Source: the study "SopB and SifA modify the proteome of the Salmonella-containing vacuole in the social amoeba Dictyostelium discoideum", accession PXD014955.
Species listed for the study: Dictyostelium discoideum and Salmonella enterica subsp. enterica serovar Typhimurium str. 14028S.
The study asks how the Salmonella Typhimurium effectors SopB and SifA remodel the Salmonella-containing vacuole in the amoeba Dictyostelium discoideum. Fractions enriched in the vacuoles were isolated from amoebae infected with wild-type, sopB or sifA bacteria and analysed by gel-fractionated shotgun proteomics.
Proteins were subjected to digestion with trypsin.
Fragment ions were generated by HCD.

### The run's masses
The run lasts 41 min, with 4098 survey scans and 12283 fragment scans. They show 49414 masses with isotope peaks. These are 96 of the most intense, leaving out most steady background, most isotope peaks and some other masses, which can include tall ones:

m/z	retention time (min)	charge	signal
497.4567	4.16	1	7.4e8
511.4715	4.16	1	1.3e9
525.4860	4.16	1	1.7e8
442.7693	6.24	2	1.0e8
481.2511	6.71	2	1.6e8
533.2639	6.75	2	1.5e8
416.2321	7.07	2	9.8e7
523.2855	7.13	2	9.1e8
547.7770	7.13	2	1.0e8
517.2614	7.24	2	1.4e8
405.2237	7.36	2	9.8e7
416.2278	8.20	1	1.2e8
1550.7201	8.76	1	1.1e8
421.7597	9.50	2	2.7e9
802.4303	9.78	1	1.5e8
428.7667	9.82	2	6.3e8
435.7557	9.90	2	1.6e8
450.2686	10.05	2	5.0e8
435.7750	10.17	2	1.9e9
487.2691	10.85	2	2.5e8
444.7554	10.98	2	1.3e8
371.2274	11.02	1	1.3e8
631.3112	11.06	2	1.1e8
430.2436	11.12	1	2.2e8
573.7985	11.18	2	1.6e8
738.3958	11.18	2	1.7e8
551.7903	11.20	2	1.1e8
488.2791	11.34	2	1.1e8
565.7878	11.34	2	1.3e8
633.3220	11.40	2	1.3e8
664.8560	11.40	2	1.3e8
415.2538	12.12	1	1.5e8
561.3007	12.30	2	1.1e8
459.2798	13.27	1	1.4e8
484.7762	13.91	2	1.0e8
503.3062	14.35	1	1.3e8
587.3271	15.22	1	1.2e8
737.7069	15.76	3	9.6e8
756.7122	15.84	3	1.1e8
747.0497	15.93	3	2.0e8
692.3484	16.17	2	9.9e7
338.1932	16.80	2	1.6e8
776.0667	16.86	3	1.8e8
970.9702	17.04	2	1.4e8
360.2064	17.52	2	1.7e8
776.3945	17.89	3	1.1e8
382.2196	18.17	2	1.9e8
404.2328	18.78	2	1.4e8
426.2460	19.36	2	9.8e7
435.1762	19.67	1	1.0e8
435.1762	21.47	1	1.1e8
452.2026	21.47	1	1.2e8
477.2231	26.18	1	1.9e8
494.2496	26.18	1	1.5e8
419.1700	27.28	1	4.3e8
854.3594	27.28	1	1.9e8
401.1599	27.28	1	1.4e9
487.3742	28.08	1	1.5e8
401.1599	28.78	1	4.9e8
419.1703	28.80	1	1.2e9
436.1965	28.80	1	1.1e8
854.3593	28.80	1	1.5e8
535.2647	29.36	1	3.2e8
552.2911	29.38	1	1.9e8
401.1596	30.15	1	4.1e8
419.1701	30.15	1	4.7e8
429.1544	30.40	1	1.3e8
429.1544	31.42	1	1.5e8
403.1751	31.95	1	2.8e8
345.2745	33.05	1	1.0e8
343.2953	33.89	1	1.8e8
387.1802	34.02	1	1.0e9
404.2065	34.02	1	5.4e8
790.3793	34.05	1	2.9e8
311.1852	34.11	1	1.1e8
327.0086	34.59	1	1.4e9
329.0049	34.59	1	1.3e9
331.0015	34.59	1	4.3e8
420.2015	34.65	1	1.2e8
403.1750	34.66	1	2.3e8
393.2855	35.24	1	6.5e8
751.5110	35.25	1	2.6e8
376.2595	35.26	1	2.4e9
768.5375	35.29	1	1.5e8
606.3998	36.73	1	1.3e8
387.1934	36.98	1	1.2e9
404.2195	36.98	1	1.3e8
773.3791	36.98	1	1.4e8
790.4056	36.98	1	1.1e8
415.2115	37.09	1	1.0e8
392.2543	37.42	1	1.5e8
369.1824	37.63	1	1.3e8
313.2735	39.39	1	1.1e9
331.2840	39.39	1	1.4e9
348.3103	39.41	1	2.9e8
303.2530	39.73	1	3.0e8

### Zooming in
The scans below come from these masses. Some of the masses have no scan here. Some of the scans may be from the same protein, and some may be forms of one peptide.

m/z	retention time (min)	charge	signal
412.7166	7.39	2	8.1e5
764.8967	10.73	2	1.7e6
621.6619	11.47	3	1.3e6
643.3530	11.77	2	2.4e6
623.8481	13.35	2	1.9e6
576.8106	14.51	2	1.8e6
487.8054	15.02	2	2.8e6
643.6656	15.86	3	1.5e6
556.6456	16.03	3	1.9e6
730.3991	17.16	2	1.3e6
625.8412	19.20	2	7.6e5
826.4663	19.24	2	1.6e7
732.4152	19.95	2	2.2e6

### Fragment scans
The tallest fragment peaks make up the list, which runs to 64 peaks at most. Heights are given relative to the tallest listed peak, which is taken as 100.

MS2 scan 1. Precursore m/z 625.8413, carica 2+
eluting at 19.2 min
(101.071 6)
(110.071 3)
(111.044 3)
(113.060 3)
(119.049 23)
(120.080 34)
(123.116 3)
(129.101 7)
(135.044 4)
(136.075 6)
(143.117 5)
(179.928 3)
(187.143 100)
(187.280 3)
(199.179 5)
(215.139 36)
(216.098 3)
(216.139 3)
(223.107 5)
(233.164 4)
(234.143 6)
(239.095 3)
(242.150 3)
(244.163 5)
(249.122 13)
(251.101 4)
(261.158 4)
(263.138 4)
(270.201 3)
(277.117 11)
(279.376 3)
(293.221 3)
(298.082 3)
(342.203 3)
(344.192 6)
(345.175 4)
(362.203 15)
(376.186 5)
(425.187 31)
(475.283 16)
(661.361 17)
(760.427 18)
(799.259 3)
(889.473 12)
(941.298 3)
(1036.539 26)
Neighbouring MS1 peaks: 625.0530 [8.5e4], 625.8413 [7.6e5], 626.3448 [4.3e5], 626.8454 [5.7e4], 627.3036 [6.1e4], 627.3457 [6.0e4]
Ranked matches: {"TLFEVWLQSK": "99%"}
Peak assignments:
(101.071 6) "imm Q"
(110.071 3) "?"
(111.044 3) "?"
(113.060 3) "?"
(119.049 23) "?"
(120.080 34) "imm F"
(123.116 3) "?"
(129.101 7) "y(1)-H2O"
(135.044 4) "?"
(136.075 6) "?"
(143.117 5) "?"
(179.928 3) "?"
(187.143 100) "a(2)"
(187.280 3) "?"
(199.179 5) "?"
(215.139 36) "b(2)"
(216.098 3) "?"
(216.139 3) "?"
(223.107 5) "?"
(233.164 4) "LF-CO internal"
(234.143 6) "y(2)"
(239.095 3) "?"
(242.150 3) "?"
(244.163 5) "?"
(249.122 13) "FE-CO internal"
(251.101 4) "?"
(261.158 4) "LF internal"
(263.138 4) "?"
(270.201 3) "?"
(277.117 11) "FE internal"
(279.376 3) "?"
(293.221 3) "?"
(298.082 3) "?"
(342.203 3) "?"
(344.192 6) "b(3)-H2O"
(345.175 4) "y(3)-NH3"
(362.203 15) "b(3)"
(376.186 5) "FEV internal"
(425.187 31) "?"
(475.283 16) "y(4)"
(661.361 17) "y(5)"
(760.427 18) "y(6)"
(799.259 3) "?"
(889.473 12) "b(7)"
(941.298 3) "?"
(1036.539 26) "y(8)"

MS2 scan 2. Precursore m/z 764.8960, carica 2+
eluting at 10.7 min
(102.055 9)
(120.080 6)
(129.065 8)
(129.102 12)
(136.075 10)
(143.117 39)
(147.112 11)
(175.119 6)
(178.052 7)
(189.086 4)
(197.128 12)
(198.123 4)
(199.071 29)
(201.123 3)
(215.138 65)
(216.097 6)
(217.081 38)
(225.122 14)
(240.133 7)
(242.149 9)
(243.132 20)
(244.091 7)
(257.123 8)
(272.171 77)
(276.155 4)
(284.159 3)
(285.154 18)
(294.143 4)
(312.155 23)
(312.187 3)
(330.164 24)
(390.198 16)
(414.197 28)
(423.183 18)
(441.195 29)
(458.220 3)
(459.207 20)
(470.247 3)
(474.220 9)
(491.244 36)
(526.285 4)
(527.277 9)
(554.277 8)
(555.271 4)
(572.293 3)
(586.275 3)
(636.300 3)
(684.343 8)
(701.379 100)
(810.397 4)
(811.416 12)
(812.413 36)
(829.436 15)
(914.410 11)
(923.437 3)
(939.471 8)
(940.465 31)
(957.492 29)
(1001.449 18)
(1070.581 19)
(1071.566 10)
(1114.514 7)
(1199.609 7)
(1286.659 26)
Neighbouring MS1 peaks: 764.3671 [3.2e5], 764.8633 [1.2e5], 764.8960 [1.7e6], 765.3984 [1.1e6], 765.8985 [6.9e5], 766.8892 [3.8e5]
Ranked matches: {"EISEIQQPITNEK": "99%"}
Peak assignments:
(102.055 9) "a(1)"
(120.080 6) "?"
(129.065 8) "?"
(129.102 12) "y(1)-H2O"
(136.075 10) "?"
(143.117 39) "?"
(147.112 11) "y(1)"
(175.119 6) "?"
(178.052 7) "?"
(189.086 4) "SE-CO internal"
(197.128 12) "?"
(198.123 4) "?"
(199.071 29) "SE-H2O internal"
(201.123 3) "IS internal"
(215.138 65) "a(2)"
(216.097 6) "TN internal"
(217.081 38) "SE internal"
(225.122 14) "b(2)-H2O"
(240.133 7) "?"
(242.149 9) "IQ internal"
(243.132 20) "b(2)"
(244.091 7) "NE internal"
(257.123 8) "QQ internal"
(272.171 77) "?"
(276.155 4) "y(2)"
(284.159 3) "?"
(285.154 18) "?"
(294.143 4) "?"
(312.155 23) "b(3)-H2O"
(312.187 3) "?"
(330.164 24) "b(3)"
(390.198 16) "y(3)"
(414.197 28) "?"
(423.183 18) "?"
(441.195 29) "b(4)-H2O"
(458.220 3) "SEIQ internal"
(459.207 20) "b(4)"
(470.247 3) "y(8)-H2O++"
(474.220 9) "y(4)-NH3"
(491.244 36) "y(4)"
(526.285 4) "?"
(527.277 9) "y(9)-NH3++"
(554.277 8) "b(5)-H2O"
(555.271 4) "PITNE internal"
(572.293 3) "b(5)"
(586.275 3) "?"
(636.300 3) "?"
(684.343 8) "y(6)-NH3"
(701.379 100) "y(6)"
(810.397 4) "b(7)-H2O"
(811.416 12) "y(7)-H2O"
(812.413 36) "y(7)-NH3"
(829.436 15) "y(7)"
(914.410 11) "?"
(923.437 3) "?"
(939.471 8) "y(8)-H2O"
(940.465 31) "y(8)-NH3"
(957.492 29) "y(8)"
(1001.449 18) "?"
(1070.581 19) "y(9)"
(1071.566 10) "?"
(1114.514 7) "?"
(1199.609 7) "y(10)"
(1286.659 26) "y(11)"

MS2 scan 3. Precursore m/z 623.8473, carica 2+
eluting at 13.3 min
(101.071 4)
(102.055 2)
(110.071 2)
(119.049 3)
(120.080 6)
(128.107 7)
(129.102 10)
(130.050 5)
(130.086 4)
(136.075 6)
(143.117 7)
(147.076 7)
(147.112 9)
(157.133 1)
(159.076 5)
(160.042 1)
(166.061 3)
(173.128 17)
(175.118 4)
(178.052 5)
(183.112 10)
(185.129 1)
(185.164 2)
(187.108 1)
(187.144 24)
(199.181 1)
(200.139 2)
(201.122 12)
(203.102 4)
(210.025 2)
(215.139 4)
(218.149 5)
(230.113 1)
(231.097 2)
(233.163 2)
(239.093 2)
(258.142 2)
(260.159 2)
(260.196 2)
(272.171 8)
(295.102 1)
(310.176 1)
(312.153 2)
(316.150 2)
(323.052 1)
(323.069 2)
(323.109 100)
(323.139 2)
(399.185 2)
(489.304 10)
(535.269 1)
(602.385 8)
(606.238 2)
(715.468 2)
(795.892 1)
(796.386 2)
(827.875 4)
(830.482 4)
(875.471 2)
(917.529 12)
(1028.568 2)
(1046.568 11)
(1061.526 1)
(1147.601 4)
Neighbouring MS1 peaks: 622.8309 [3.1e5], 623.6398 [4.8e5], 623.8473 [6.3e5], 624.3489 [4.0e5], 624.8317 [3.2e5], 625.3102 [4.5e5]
Ranked matches: {"VTESDIITQIK": "99%"}
Peak assignments:
(101.071 4) "imm Q"
(102.055 2) "imm E"
(110.071 2) "?"
(119.049 3) "?"
(120.080 6) "?"
(128.107 7) "?"
(129.102 10) "y(1)-H2O"
(130.050 5) "?"
(130.086 4) "y(1)-NH3"
(136.075 6) "?"
(143.117 7) "?"
(147.076 7) "?"
(147.112 9) "y(1)"
(157.133 1) "?"
(159.076 5) "?"
(160.042 1) "?"
(166.061 3) "?"
(173.128 17) "a(2)"
(175.118 4) "?"
(178.052 5) "?"
(183.112 10) "b(2)-H2O"
(185.129 1) "?"
(185.164 2) "?"
(187.108 1) "?"
(187.144 24) "?"
(199.181 1) "?"
(200.139 2) "?"
(201.122 12) "b(2)"
(203.102 4) "?"
(210.025 2) "?"
(215.139 4) "?"
(218.149 5) "?"
(230.113 1) "?"
(231.097 2) "?"
(233.163 2) "?"
(239.093 2) "?"
(258.142 2) "?"
(260.159 2) "?"
(260.196 2) "y(2)"
(272.171 8) "?"
(295.102 1) "?"
(310.176 1) "?"
(312.153 2) "b(3)-H2O"
(316.150 2) "SDI internal"
(323.052 1) "?"
(323.069 2) "?"
(323.109 100) "?"
(323.139 2) "?"
(399.185 2) "b(4)-H2O"
(489.304 10) "y(4)"
(535.269 1) "?"
(602.385 8) "y(5)"
(606.238 2) "?"
(715.468 2) "y(6)"
(795.892 1) "?"
(796.386 2) "?"
(827.875 4) "?"
(830.482 4) "?"
(875.471 2) "?"
(917.529 12) "y(8)"
(1028.568 2) "?"
(1046.568 11) "y(9)"
(1061.526 1) "?"
(1147.601 4) "?"

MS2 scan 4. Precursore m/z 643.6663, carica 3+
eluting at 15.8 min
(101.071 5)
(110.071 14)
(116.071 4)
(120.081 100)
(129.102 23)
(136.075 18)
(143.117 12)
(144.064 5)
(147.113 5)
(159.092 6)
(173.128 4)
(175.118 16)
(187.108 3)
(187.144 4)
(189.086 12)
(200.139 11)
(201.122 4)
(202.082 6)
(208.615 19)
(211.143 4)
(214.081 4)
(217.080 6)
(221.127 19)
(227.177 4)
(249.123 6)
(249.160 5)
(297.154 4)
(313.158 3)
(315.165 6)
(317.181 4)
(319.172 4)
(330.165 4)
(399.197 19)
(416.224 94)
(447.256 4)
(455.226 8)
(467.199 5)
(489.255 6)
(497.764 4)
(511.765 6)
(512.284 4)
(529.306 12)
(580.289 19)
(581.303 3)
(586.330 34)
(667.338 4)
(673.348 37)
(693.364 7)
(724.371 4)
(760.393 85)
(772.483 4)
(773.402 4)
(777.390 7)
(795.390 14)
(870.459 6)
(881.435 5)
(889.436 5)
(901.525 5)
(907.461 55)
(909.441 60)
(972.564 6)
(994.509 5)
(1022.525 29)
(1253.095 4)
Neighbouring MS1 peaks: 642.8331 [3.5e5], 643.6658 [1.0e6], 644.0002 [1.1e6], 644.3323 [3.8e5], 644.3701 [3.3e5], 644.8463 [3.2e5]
Ranked matches: {"DTIIHSQNIFSSGLPGSR": "99%"}
Peak assignments:
(101.071 5) "imm Q"
(110.071 14) "imm H"
(116.071 4) "?"
(120.081 100) "imm F"
(129.102 23) "?"
(136.075 18) "?"
(143.117 12) "?"
(144.064 5) "?"
(147.113 5) "?"
(159.092 6) "?"
(173.128 4) "?"
(175.118 16) "y(1)"
(187.108 3) "?"
(187.144 4) "?"
(189.086 12) "a(2)"
(200.139 11) "?"
(201.122 4) "?"
(202.082 6) "?"
(208.615 19) "y(4)++"
(211.143 4) "LP internal"
(214.081 4) "?"
(217.080 6) "b(2)"
(221.127 19) "?"
(227.177 4) "II internal"
(249.123 6) "?"
(249.160 5) "?"
(297.154 4) "?"
(313.158 3) "?"
(315.165 6) "?"
(317.181 4) "?"
(319.172 4) "y(3)"
(330.165 4) "b(3)"
(399.197 19) "y(4)-NH3"
(416.224 94) "y(4)"
(447.256 4) "?"
(455.226 8) "b(8)++"
(467.199 5) "HSQN internal"
(489.255 6) "?"
(497.764 4) "?"
(511.765 6) "b(9)++"
(512.284 4) "y(5)-NH3"
(529.306 12) "y(5)"
(580.289 19) "?"
(581.303 3) "?"
(586.330 34) "y(6)"
(667.338 4) "b(6)"
(673.348 37) "?"
(693.364 7) "?"
(724.371 4) "?"
(760.393 85) "y(8)"
(772.483 4) "?"
(773.402 4) "?"
(777.390 7) "b(7)-H2O"
(795.390 14) "b(7)"
(870.459 6) "?"
(881.435 5) "?"
(889.436 5) "?"
(901.525 5) "?"
(907.461 55) "y(9)"
(909.441 60) "b(8)"
(972.564 6) "?"
(994.509 5) "?"
(1022.525 29) "b(9)"
(1253.095 4) "?"

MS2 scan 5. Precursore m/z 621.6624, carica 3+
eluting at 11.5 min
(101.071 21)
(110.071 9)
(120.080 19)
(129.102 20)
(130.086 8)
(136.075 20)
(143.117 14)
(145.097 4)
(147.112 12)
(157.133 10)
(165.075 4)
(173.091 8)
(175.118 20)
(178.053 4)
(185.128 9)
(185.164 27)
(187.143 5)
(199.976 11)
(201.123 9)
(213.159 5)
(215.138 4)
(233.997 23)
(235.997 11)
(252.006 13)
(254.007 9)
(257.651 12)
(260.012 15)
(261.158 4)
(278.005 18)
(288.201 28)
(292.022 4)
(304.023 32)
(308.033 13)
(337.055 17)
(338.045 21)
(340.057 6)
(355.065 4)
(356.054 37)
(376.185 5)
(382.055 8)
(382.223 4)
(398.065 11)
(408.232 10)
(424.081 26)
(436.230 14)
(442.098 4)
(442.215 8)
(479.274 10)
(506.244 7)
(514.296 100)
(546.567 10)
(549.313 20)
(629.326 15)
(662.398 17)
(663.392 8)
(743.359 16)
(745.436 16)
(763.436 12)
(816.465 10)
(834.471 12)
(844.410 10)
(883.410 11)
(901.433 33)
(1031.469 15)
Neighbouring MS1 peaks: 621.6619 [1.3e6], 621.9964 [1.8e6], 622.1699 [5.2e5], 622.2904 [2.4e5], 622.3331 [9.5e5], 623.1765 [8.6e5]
Ranked matches: {"ALNHILTAQGTNDPELR": "99%"}
Peak assignments:
(101.071 21) "imm Q"
(110.071 9) "imm H"
(120.080 19) "?"
(129.102 20) "?"
(130.086 8) "?"
(136.075 20) "?"
(143.117 14) "?"
(145.097 4) "TA-CO internal"
(147.112 12) "?"
(157.133 10) "a(2)"
(165.075 4) "?"
(173.091 8) "TA internal"
(175.118 20) "y(1)"
(178.053 4) "?"
(185.128 9) "b(2)"
(185.164 27) "?"
(187.143 5) "LT-CO internal"
(199.976 11) "?"
(201.123 9) "?"
(213.159 5) "?"
(215.138 4) "LT internal"
(233.997 23) "?"
(235.997 11) "?"
(252.006 13) "?"
(254.007 9) "?"
(257.651 12) "y(4)++"
(260.012 15) "?"
(261.158 4) "?"
(278.005 18) "?"
(288.201 28) "y(2)"
(292.022 4) "?"
(304.023 32) "?"
(308.033 13) "?"
(337.055 17) "?"
(338.045 21) "?"
(340.057 6) "?"
(355.065 4) "?"
(356.054 37) "?"
(376.185 5) "?"
(382.055 8) "?"
(382.223 4) "b(7)++"
(398.065 11) "?"
(408.232 10) "a(4)"
(424.081 26) "?"
(436.230 14) "b(4)"
(442.098 4) "?"
(442.215 8) "y(8)-H2O++"
(479.274 10) "?"
(506.244 7) "y(9)-H2O++"
(514.296 100) "y(4)"
(546.567 10) "?"
(549.313 20) "b(5)"
(629.326 15) "y(5)"
(662.398 17) "b(6)"
(663.392 8) "?"
(743.359 16) "y(6)"
(745.436 16) "b(7)-H2O"
(763.436 12) "b(7)"
(816.465 10) "b(8)-H2O"
(834.471 12) "b(8)"
(844.410 10) "y(7)"
(883.410 11) "?"
(901.433 33) "y(8)"
(1031.469 15) "?"

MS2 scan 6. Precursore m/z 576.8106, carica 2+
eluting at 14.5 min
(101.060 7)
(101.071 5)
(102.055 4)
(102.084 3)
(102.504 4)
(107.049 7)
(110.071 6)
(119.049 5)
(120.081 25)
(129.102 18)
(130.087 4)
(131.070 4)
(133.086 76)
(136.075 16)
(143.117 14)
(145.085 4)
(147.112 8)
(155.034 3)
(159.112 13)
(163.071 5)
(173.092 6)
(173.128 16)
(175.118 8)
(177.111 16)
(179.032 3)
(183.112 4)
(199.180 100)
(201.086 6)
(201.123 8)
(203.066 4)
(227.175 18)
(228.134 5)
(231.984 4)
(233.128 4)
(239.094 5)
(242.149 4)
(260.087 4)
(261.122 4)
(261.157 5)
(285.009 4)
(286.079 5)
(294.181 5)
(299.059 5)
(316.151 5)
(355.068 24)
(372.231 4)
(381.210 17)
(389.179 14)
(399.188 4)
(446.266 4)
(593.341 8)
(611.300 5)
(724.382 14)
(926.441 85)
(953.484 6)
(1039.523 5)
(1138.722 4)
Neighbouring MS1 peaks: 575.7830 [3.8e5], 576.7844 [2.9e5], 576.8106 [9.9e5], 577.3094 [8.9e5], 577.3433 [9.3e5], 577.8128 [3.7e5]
Ranked matches: {"LISDITESFK": "99%"}
Peak assignments:
(101.060 7) "?"
(101.071 5) "?"
(102.055 4) "imm E"
(102.084 3) "?"
(102.504 4) "?"
(107.049 7) "?"
(110.071 6) "?"
(119.049 5) "?"
(120.081 25) "imm F"
(129.102 18) "y(1)-H2O"
(130.087 4) "y(1)-NH3"
(131.070 4) "?"
(133.086 76) "?"
(136.075 16) "?"
(143.117 14) "?"
(145.085 4) "?"
(147.112 8) "y(1)"
(155.034 3) "?"
(159.112 13) "?"
(163.071 5) "?"
(173.092 6) "?"
(173.128 16) "IS-CO internal"
(175.118 8) "?"
(177.111 16) "?"
(179.032 3) "?"
(183.112 4) "IS-H2O internal"
(199.180 100) "a(2)"
(201.086 6) "?"
(201.123 8) "IS internal"
(203.066 4) "SD internal"
(227.175 18) "b(2)"
(228.134 5) "?"
(231.984 4) "?"
(233.128 4) "?"
(239.094 5) "?"
(242.149 4) "?"
(260.087 4) "?"
(261.122 4) "?"
(261.157 5) "?"
(285.009 4) "?"
(286.079 5) "?"
(294.181 5) "y(2)"
(299.059 5) "?"
(316.151 5) "ISD internal"
(355.068 24) "?"
(372.231 4) "?"
(381.210 17) "y(3)"
(389.179 14) "?"
(399.188 4) "?"
(446.266 4) "?"
(593.341 8) "?"
(611.300 5) "y(5)"
(724.382 14) "y(6)"
(926.441 85) "y(8)"
(953.484 6) "?"
(1039.523 5) "y(9)"
(1138.722 4) "?"

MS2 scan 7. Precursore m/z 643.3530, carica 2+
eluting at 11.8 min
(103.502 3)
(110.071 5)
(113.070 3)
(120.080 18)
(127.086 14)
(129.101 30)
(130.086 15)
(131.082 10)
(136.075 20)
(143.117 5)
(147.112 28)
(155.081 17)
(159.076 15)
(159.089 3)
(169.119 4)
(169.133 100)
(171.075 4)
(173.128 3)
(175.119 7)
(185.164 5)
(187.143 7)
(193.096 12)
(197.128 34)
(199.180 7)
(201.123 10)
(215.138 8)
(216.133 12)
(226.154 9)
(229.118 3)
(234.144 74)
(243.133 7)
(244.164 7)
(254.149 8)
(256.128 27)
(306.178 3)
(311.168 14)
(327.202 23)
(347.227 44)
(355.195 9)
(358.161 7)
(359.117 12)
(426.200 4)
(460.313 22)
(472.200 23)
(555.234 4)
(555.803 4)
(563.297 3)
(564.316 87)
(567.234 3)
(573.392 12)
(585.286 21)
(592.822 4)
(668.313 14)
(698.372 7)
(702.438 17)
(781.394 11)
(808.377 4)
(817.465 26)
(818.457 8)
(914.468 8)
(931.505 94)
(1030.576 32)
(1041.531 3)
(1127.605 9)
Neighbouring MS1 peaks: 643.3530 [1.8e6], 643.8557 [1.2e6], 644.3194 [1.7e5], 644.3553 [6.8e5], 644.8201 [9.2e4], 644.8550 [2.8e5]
Ranked matches: {"TGPVNDEIIISK": "99%"}
Peak assignments:
(103.502 3) "?"
(110.071 5) "?"
(113.070 3) "?"
(120.080 18) "?"
(127.086 14) "GP-CO internal"
(129.101 30) "y(1)-H2O"
(130.086 15) "y(1)-NH3"
(131.082 10) "a(2)"
(136.075 20) "?"
(143.117 5) "?"
(147.112 28) "y(1)"
(155.081 17) "GP internal"
(159.076 15) "b(2)"
(159.089 3) "?"
(169.119 4) "?"
(169.133 100) "PV-CO internal"
(171.075 4) "?"
(173.128 3) "IS-CO internal"
(175.119 7) "?"
(185.164 5) "?"
(187.143 7) "?"
(193.096 12) "?"
(197.128 34) "PV internal"
(199.180 7) "?"
(201.123 10) "IS internal"
(215.138 8) "EI-CO internal"
(216.133 12) "y(2)-H2O"
(226.154 9) "?"
(229.118 3) "?"
(234.144 74) "y(2)"
(243.133 7) "EI internal"
(244.164 7) "?"
(254.149 8) "GPV internal"
(256.128 27) "b(3)"
(306.178 3) "?"
(311.168 14) "PVN internal"
(327.202 23) "a(4)"
(347.227 44) "y(3)"
(355.195 9) "b(4)"
(358.161 7) "DEI internal"
(359.117 12) "NDE internal"
(426.200 4) "PVND internal"
(460.313 22) "y(4)"
(472.200 23) "NDEI internal"
(555.234 4) "PVNDE internal"
(555.803 4) "y(10)-NH3++"
(563.297 3) "?"
(564.316 87) "y(10)++"
(567.234 3) "b(6)-NH3"
(573.392 12) "y(5)"
(585.286 21) "?"
(592.822 4) "y(11)++"
(668.313 14) "?"
(698.372 7) "?"
(702.438 17) "y(6)"
(781.394 11) "?"
(808.377 4) "b(8)-H2O"
(817.465 26) "y(7)"
(818.457 8) "?"
(914.468 8) "?"
(931.505 94) "y(8)"
(1030.576 32) "y(9)"
(1041.531 3) "?"
(1127.605 9) "?"

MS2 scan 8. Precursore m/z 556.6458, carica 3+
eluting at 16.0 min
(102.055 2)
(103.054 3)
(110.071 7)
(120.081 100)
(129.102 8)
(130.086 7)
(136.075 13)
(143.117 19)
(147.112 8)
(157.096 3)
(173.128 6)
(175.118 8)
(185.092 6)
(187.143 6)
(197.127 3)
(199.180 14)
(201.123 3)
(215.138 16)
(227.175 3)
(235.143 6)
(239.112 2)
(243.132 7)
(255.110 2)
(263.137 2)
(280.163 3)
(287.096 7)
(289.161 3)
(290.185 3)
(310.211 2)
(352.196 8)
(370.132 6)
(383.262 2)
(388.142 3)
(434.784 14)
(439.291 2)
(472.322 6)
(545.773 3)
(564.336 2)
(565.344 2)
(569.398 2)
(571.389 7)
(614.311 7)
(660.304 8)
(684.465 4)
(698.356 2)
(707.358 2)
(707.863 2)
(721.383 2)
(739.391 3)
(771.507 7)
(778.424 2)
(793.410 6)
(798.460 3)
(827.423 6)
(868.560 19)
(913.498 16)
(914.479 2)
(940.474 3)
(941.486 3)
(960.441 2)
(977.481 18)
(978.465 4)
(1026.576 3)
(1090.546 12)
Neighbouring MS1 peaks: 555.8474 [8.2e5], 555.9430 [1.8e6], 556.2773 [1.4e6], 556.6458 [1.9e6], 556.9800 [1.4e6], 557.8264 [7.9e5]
Ranked matches: {"ILLTHLGFLNQENR": "99%"}
Peak assignments:
(102.055 2) "imm E"
(103.054 3) "?"
(110.071 7) "imm H"
(120.081 100) "imm F"
(129.102 8) "?"
(130.086 7) "?"
(136.075 13) "?"
(143.117 19) "?"
(147.112 8) "?"
(157.096 3) "?"
(173.128 6) "?"
(175.118 8) "y(1)"
(185.092 6) "?"
(187.143 6) "?"
(197.127 3) "?"
(199.180 14) "a(2)"
(201.123 3) "?"
(215.138 16) "?"
(227.175 3) "b(2)"
(235.143 6) "?"
(239.112 2) "?"
(243.132 7) "?"
(255.110 2) "?"
(263.137 2) "?"
(280.163 3) "?"
(287.096 7) "?"
(289.161 3) "y(2)"
(290.185 3) "?"
(310.211 2) "?"
(352.196 8) "LTH internal"
(370.132 6) "?"
(383.262 2) "?"
(388.142 3) "?"
(434.784 14) "?"
(439.291 2) "?"
(472.322 6) "?"
(545.773 3) "?"
(564.336 2) "?"
(565.344 2) "?"
(569.398 2) "?"
(571.389 7) "?"
(614.311 7) "y(10)++"
(660.304 8) "y(5)"
(684.465 4) "?"
(698.356 2) "?"
(707.358 2) "?"
(707.863 2) "?"
(721.383 2) "y(12)++"
(739.391 3) "?"
(771.507 7) "?"
(778.424 2) "?"
(793.410 6) "?"
(798.460 3) "?"
(827.423 6) "?"
(868.560 19) "?"
(913.498 16) "?"
(914.479 2) "?"
(940.474 3) "?"
(941.486 3) "?"
(960.441 2) "y(8)-NH3"
(977.481 18) "y(8)"
(978.465 4) "?"
(1026.576 3) "?"
(1090.546 12) "?"

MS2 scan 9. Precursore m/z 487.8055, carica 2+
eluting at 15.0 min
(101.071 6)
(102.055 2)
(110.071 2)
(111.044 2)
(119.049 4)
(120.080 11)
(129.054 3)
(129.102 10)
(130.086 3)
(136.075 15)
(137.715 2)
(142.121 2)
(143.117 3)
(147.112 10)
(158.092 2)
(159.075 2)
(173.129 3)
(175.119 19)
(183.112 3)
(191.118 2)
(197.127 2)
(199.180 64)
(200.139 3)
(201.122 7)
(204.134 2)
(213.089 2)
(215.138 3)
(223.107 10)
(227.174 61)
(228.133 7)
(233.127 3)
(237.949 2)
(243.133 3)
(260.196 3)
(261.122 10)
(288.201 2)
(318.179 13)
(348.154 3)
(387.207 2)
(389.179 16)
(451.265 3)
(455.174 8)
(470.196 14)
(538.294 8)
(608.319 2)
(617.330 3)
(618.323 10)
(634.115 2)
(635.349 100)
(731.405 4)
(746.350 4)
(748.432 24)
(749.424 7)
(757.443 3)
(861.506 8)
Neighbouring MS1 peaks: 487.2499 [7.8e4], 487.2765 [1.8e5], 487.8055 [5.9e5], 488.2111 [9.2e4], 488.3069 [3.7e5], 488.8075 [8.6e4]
Ranked matches: {"ILIPSYIR": "99%"}
Peak assignments:
(101.071 6) "?"
(102.055 2) "?"
(110.071 2) "?"
(111.044 2) "?"
(119.049 4) "?"
(120.080 11) "?"
(129.054 3) "?"
(129.102 10) "?"
(130.086 3) "?"
(136.075 15) "imm Y"
(137.715 2) "?"
(142.121 2) "?"
(143.117 3) "?"
(147.112 10) "?"
(158.092 2) "y(1)-NH3"
(159.075 2) "?"
(173.129 3) "?"
(175.119 19) "y(1)"
(183.112 3) "?"
(191.118 2) "?"
(197.127 2) "?"
(199.180 64) "a(2)"
(200.139 3) "?"
(201.122 7) "?"
(204.134 2) "?"
(213.089 2) "?"
(215.138 3) "?"
(223.107 10) "?"
(227.174 61) "b(2)"
(228.133 7) "?"
(233.127 3) "?"
(237.949 2) "?"
(243.133 3) "?"
(260.196 3) "?"
(261.122 10) "?"
(288.201 2) "y(2)"
(318.179 13) "y(5)++"
(348.154 3) "PSY internal"
(387.207 2) "?"
(389.179 16) "?"
(451.265 3) "y(3)"
(455.174 8) "?"
(470.196 14) "?"
(538.294 8) "y(4)"
(608.319 2) "?"
(617.330 3) "y(5)-H2O"
(618.323 10) "y(5)-NH3"
(634.115 2) "?"
(635.349 100) "y(5)"
(731.405 4) "y(6)-NH3"
(746.350 4) "?"
(748.432 24) "y(6)"
(749.424 7) "?"
(757.443 3) "?"
(861.506 8) "y(7)"

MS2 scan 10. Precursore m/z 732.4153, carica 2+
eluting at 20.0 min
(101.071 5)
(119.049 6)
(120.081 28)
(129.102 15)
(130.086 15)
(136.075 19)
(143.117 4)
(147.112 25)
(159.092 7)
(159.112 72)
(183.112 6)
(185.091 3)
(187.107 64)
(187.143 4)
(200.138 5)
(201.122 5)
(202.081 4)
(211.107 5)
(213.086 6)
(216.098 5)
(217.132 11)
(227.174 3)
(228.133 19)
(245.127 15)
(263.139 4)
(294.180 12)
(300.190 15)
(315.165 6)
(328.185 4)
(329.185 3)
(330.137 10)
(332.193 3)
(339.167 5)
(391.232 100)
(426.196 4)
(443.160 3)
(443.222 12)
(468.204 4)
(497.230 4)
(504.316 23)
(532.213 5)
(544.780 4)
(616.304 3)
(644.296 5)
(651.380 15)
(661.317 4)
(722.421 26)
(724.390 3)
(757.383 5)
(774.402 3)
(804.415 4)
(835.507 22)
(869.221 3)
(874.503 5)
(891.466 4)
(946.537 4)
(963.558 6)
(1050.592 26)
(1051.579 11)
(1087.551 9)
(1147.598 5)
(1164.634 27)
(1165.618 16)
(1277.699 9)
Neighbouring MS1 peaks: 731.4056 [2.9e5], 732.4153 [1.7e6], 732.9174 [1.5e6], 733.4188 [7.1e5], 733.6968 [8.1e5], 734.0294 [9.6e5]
Ranked matches: {"SVINSQLAFLPFK": "99%"}
Peak assignments:
(101.071 5) "imm Q"
(119.049 6) "?"
(120.081 28) "imm F"
(129.102 15) "y(1)-H2O"
(130.086 15) "y(1)-NH3"
(136.075 19) "?"
(143.117 4) "?"
(147.112 25) "y(1)"
(159.092 7) "?"
(159.112 72) "a(2)"
(183.112 6) "?"
(185.091 3) "?"
(187.107 64) "b(2)"
(187.143 4) "?"
(200.138 5) "IN-CO internal"
(201.122 5) "?"
(202.081 4) "NS internal"
(211.107 5) "?"
(213.086 6) "?"
(216.098 5) "SQ internal"
(217.132 11) "PF-CO internal"
(227.174 3) "?"
(228.133 19) "IN internal"
(245.127 15) "PF internal"
(263.139 4) "?"
(294.180 12) "y(2)"
(300.190 15) "b(3)"
(315.165 6) "INS internal"
(328.185 4) "?"
(329.185 3) "?"
(330.137 10) "NSQ internal"
(332.193 3) "LAF internal"
(339.167 5) "?"
(391.232 100) "y(3)"
(426.196 4) "?"
(443.160 3) "?"
(443.222 12) "INSQ internal"
(468.204 4) "?"
(497.230 4) "?"
(504.316 23) "y(4)"
(532.213 5) "?"
(544.780 4) "?"
(616.304 3) "?"
(644.296 5) "?"
(651.380 15) "y(5)"
(661.317 4) "?"
(722.421 26) "y(6)"
(724.390 3) "b(7)-H2O"
(757.383 5) "?"
(774.402 3) "?"
(804.415 4) "?"
(835.507 22) "y(7)"
(869.221 3) "?"
(874.503 5) "?"
(891.466 4) "?"
(946.537 4) "y(8)-NH3"
(963.558 6) "y(8)"
(1050.592 26) "y(9)"
(1051.579 11) "?"
(1087.551 9) "?"
(1147.598 5) "?"
(1164.634 27) "y(10)"
(1165.618 16) "?"
(1277.699 9) "?"

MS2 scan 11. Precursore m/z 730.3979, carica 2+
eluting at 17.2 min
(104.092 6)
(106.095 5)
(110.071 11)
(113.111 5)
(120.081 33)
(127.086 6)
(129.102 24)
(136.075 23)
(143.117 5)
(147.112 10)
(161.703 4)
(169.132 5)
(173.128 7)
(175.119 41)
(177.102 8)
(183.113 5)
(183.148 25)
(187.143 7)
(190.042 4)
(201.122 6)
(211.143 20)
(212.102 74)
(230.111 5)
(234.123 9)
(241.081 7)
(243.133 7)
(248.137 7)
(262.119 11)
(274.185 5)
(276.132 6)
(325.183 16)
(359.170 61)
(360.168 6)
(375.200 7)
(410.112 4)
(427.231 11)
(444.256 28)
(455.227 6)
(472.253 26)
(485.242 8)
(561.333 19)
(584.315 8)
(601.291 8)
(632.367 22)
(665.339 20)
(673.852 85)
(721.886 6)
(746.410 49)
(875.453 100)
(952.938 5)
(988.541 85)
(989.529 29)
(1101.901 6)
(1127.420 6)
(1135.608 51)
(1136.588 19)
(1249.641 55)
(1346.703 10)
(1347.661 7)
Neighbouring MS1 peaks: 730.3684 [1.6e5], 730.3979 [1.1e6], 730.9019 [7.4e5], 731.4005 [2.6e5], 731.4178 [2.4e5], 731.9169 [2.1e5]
Ranked matches: {"IPNFLENASTVVR": "99%"}
Peak assignments:
(104.092 6) "?"
(106.095 5) "?"
(110.071 11) "?"
(113.111 5) "?"
(120.081 33) "imm F"
(127.086 6) "?"
(129.102 24) "?"
(136.075 23) "?"
(143.117 5) "?"
(147.112 10) "?"
(161.703 4) "?"
(169.132 5) "?"
(173.128 7) "TV-CO internal"
(175.119 41) "y(1)"
(177.102 8) "?"
(183.113 5) "TV-H2O internal"
(183.148 25) "a(2)"
(187.143 7) "?"
(190.042 4) "?"
(201.122 6) "TV internal"
(211.143 20) "b(2)"
(212.102 74) "PN internal"
(230.111 5) "?"
(234.123 9) "NF-CO internal"
(241.081 7) "?"
(243.133 7) "LE internal"
(248.137 7) "?"
(262.119 11) "NF internal"
(274.185 5) "y(2)"
(276.132 6) "?"
(325.183 16) "b(3)"
(359.170 61) "PNF internal"
(360.168 6) "?"
(375.200 7) "NFL internal"
(410.112 4) "?"
(427.231 11) "?"
(444.256 28) "a(4)"
(455.227 6) "b(4)-NH3"
(472.253 26) "b(4)"
(485.242 8) "?"
(561.333 19) "y(5)"
(584.315 8) "?"
(601.291 8) "PNFLE internal"
(632.367 22) "y(6)"
(665.339 20) "y(12)-NH3++"
(673.852 85) "y(12)++"
(721.886 6) "precursor-NH3++"
(746.410 49) "y(7)"
(875.453 100) "y(8)"
(952.938 5) "?"
(988.541 85) "y(9)"
(989.529 29) "?"
(1101.901 6) "?"
(1127.420 6) "?"
(1135.608 51) "y(10)"
(1136.588 19) "?"
(1249.641 55) "y(11)"
(1346.703 10) "y(12)"
(1347.661 7) "?"

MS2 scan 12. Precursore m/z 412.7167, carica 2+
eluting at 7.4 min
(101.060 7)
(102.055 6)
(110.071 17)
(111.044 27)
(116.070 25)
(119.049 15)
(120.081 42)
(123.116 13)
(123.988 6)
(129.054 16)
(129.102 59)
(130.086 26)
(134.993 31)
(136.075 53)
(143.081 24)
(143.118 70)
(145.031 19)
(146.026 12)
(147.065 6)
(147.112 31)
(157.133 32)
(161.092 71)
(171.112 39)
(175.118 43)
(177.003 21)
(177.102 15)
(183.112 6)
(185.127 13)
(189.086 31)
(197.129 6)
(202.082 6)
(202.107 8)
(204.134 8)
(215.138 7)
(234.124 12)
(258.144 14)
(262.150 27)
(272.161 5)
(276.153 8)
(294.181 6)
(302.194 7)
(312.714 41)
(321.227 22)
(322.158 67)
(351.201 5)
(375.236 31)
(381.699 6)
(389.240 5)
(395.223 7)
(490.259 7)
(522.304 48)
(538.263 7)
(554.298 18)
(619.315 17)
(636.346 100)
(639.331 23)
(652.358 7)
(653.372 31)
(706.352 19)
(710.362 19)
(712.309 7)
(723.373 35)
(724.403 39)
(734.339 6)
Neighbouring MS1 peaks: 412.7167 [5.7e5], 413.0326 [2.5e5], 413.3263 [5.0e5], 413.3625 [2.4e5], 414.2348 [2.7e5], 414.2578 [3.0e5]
Ranked matches: {"TSNFLSR": "99%"}
Peak assignments:
(101.060 7) "?"
(102.055 6) "?"
(110.071 17) "?"
(111.044 27) "?"
(116.070 25) "?"
(119.049 15) "?"
(120.081 42) "imm F"
(123.116 13) "?"
(123.988 6) "?"
(129.054 16) "?"
(129.102 59) "?"
(130.086 26) "?"
(134.993 31) "?"
(136.075 53) "?"
(143.081 24) "?"
(143.118 70) "?"
(145.031 19) "?"
(146.026 12) "?"
(147.065 6) "?"
(147.112 31) "?"
(157.133 32) "?"
(161.092 71) "a(2)"
(171.112 39) "?"
(175.118 43) "y(1)"
(177.003 21) "?"
(177.102 15) "?"
(183.112 6) "?"
(185.127 13) "?"
(189.086 31) "b(2)"
(197.129 6) "?"
(202.082 6) "?"
(202.107 8) "?"
(204.134 8) "?"
(215.138 7) "?"
(234.124 12) "?"
(258.144 14) "?"
(262.150 27) "y(2)"
(272.161 5) "?"
(276.153 8) "?"
(294.181 6) "?"
(302.194 7) "?"
(312.714 41) "?"
(321.227 22) "?"
(322.158 67) "?"
(351.201 5) "?"
(375.236 31) "y(3)"
(381.699 6) "?"
(389.240 5) "?"
(395.223 7) "?"
(490.259 7) "?"
(522.304 48) "y(4)"
(538.263 7) "?"
(554.298 18) "?"
(619.315 17) "y(5)-NH3"
(636.346 100) "y(5)"
(639.331 23) "?"
(652.358 7) "?"
(653.372 31) "?"
(706.352 19) "y(6)-NH3"
(710.362 19) "?"
(712.309 7) "?"
(723.373 35) "y(6)"
(724.403 39) "?"
(734.339 6) "?"

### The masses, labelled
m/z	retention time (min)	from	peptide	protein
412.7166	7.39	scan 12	TSNFLSR	DDB_G0281809
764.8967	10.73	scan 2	EISEIQQPITNEK	DDB_G0281809
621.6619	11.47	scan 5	ALNHILTAQGTNDPELR	DDB_G0281809
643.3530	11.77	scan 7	TGPVNDEIIISK	DDB_G0281809
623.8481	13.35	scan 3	VTESDIITQIK	DDB_G0281809
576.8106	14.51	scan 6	LISDITESFK	DDB_G0281809
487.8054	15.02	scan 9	ILIPSYIR	DDB_G0281809
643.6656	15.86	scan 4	DTIIHSQNIFSSGLPGSR	DDB_G0281809
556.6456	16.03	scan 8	ILLTHLGFLNQENR	DDB_G0281809
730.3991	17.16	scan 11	IPNFLENASTVVR	DDB_G0281809
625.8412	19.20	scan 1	TLFEVWLQSK	DDB_G0281809
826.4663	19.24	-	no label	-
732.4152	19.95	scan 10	SVINSQLAFLPFK	DDB_G0281809

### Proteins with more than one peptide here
- Scans 1, 2, 3, 4, 5, 6, 7, 8, 9, 10, 11 and 12: 12 peptides of Rap-GAP domain-containing protein DDB_G0281809 (DDB_G0281809, Q54TK4). These scans cover residues 415-424, 608-650, 806-818, 1014-1024, 1083-1095, 1098-1110, 1244-1257, 1441-1452, 1490-1499 and 1600-1606 of its 1619 residues.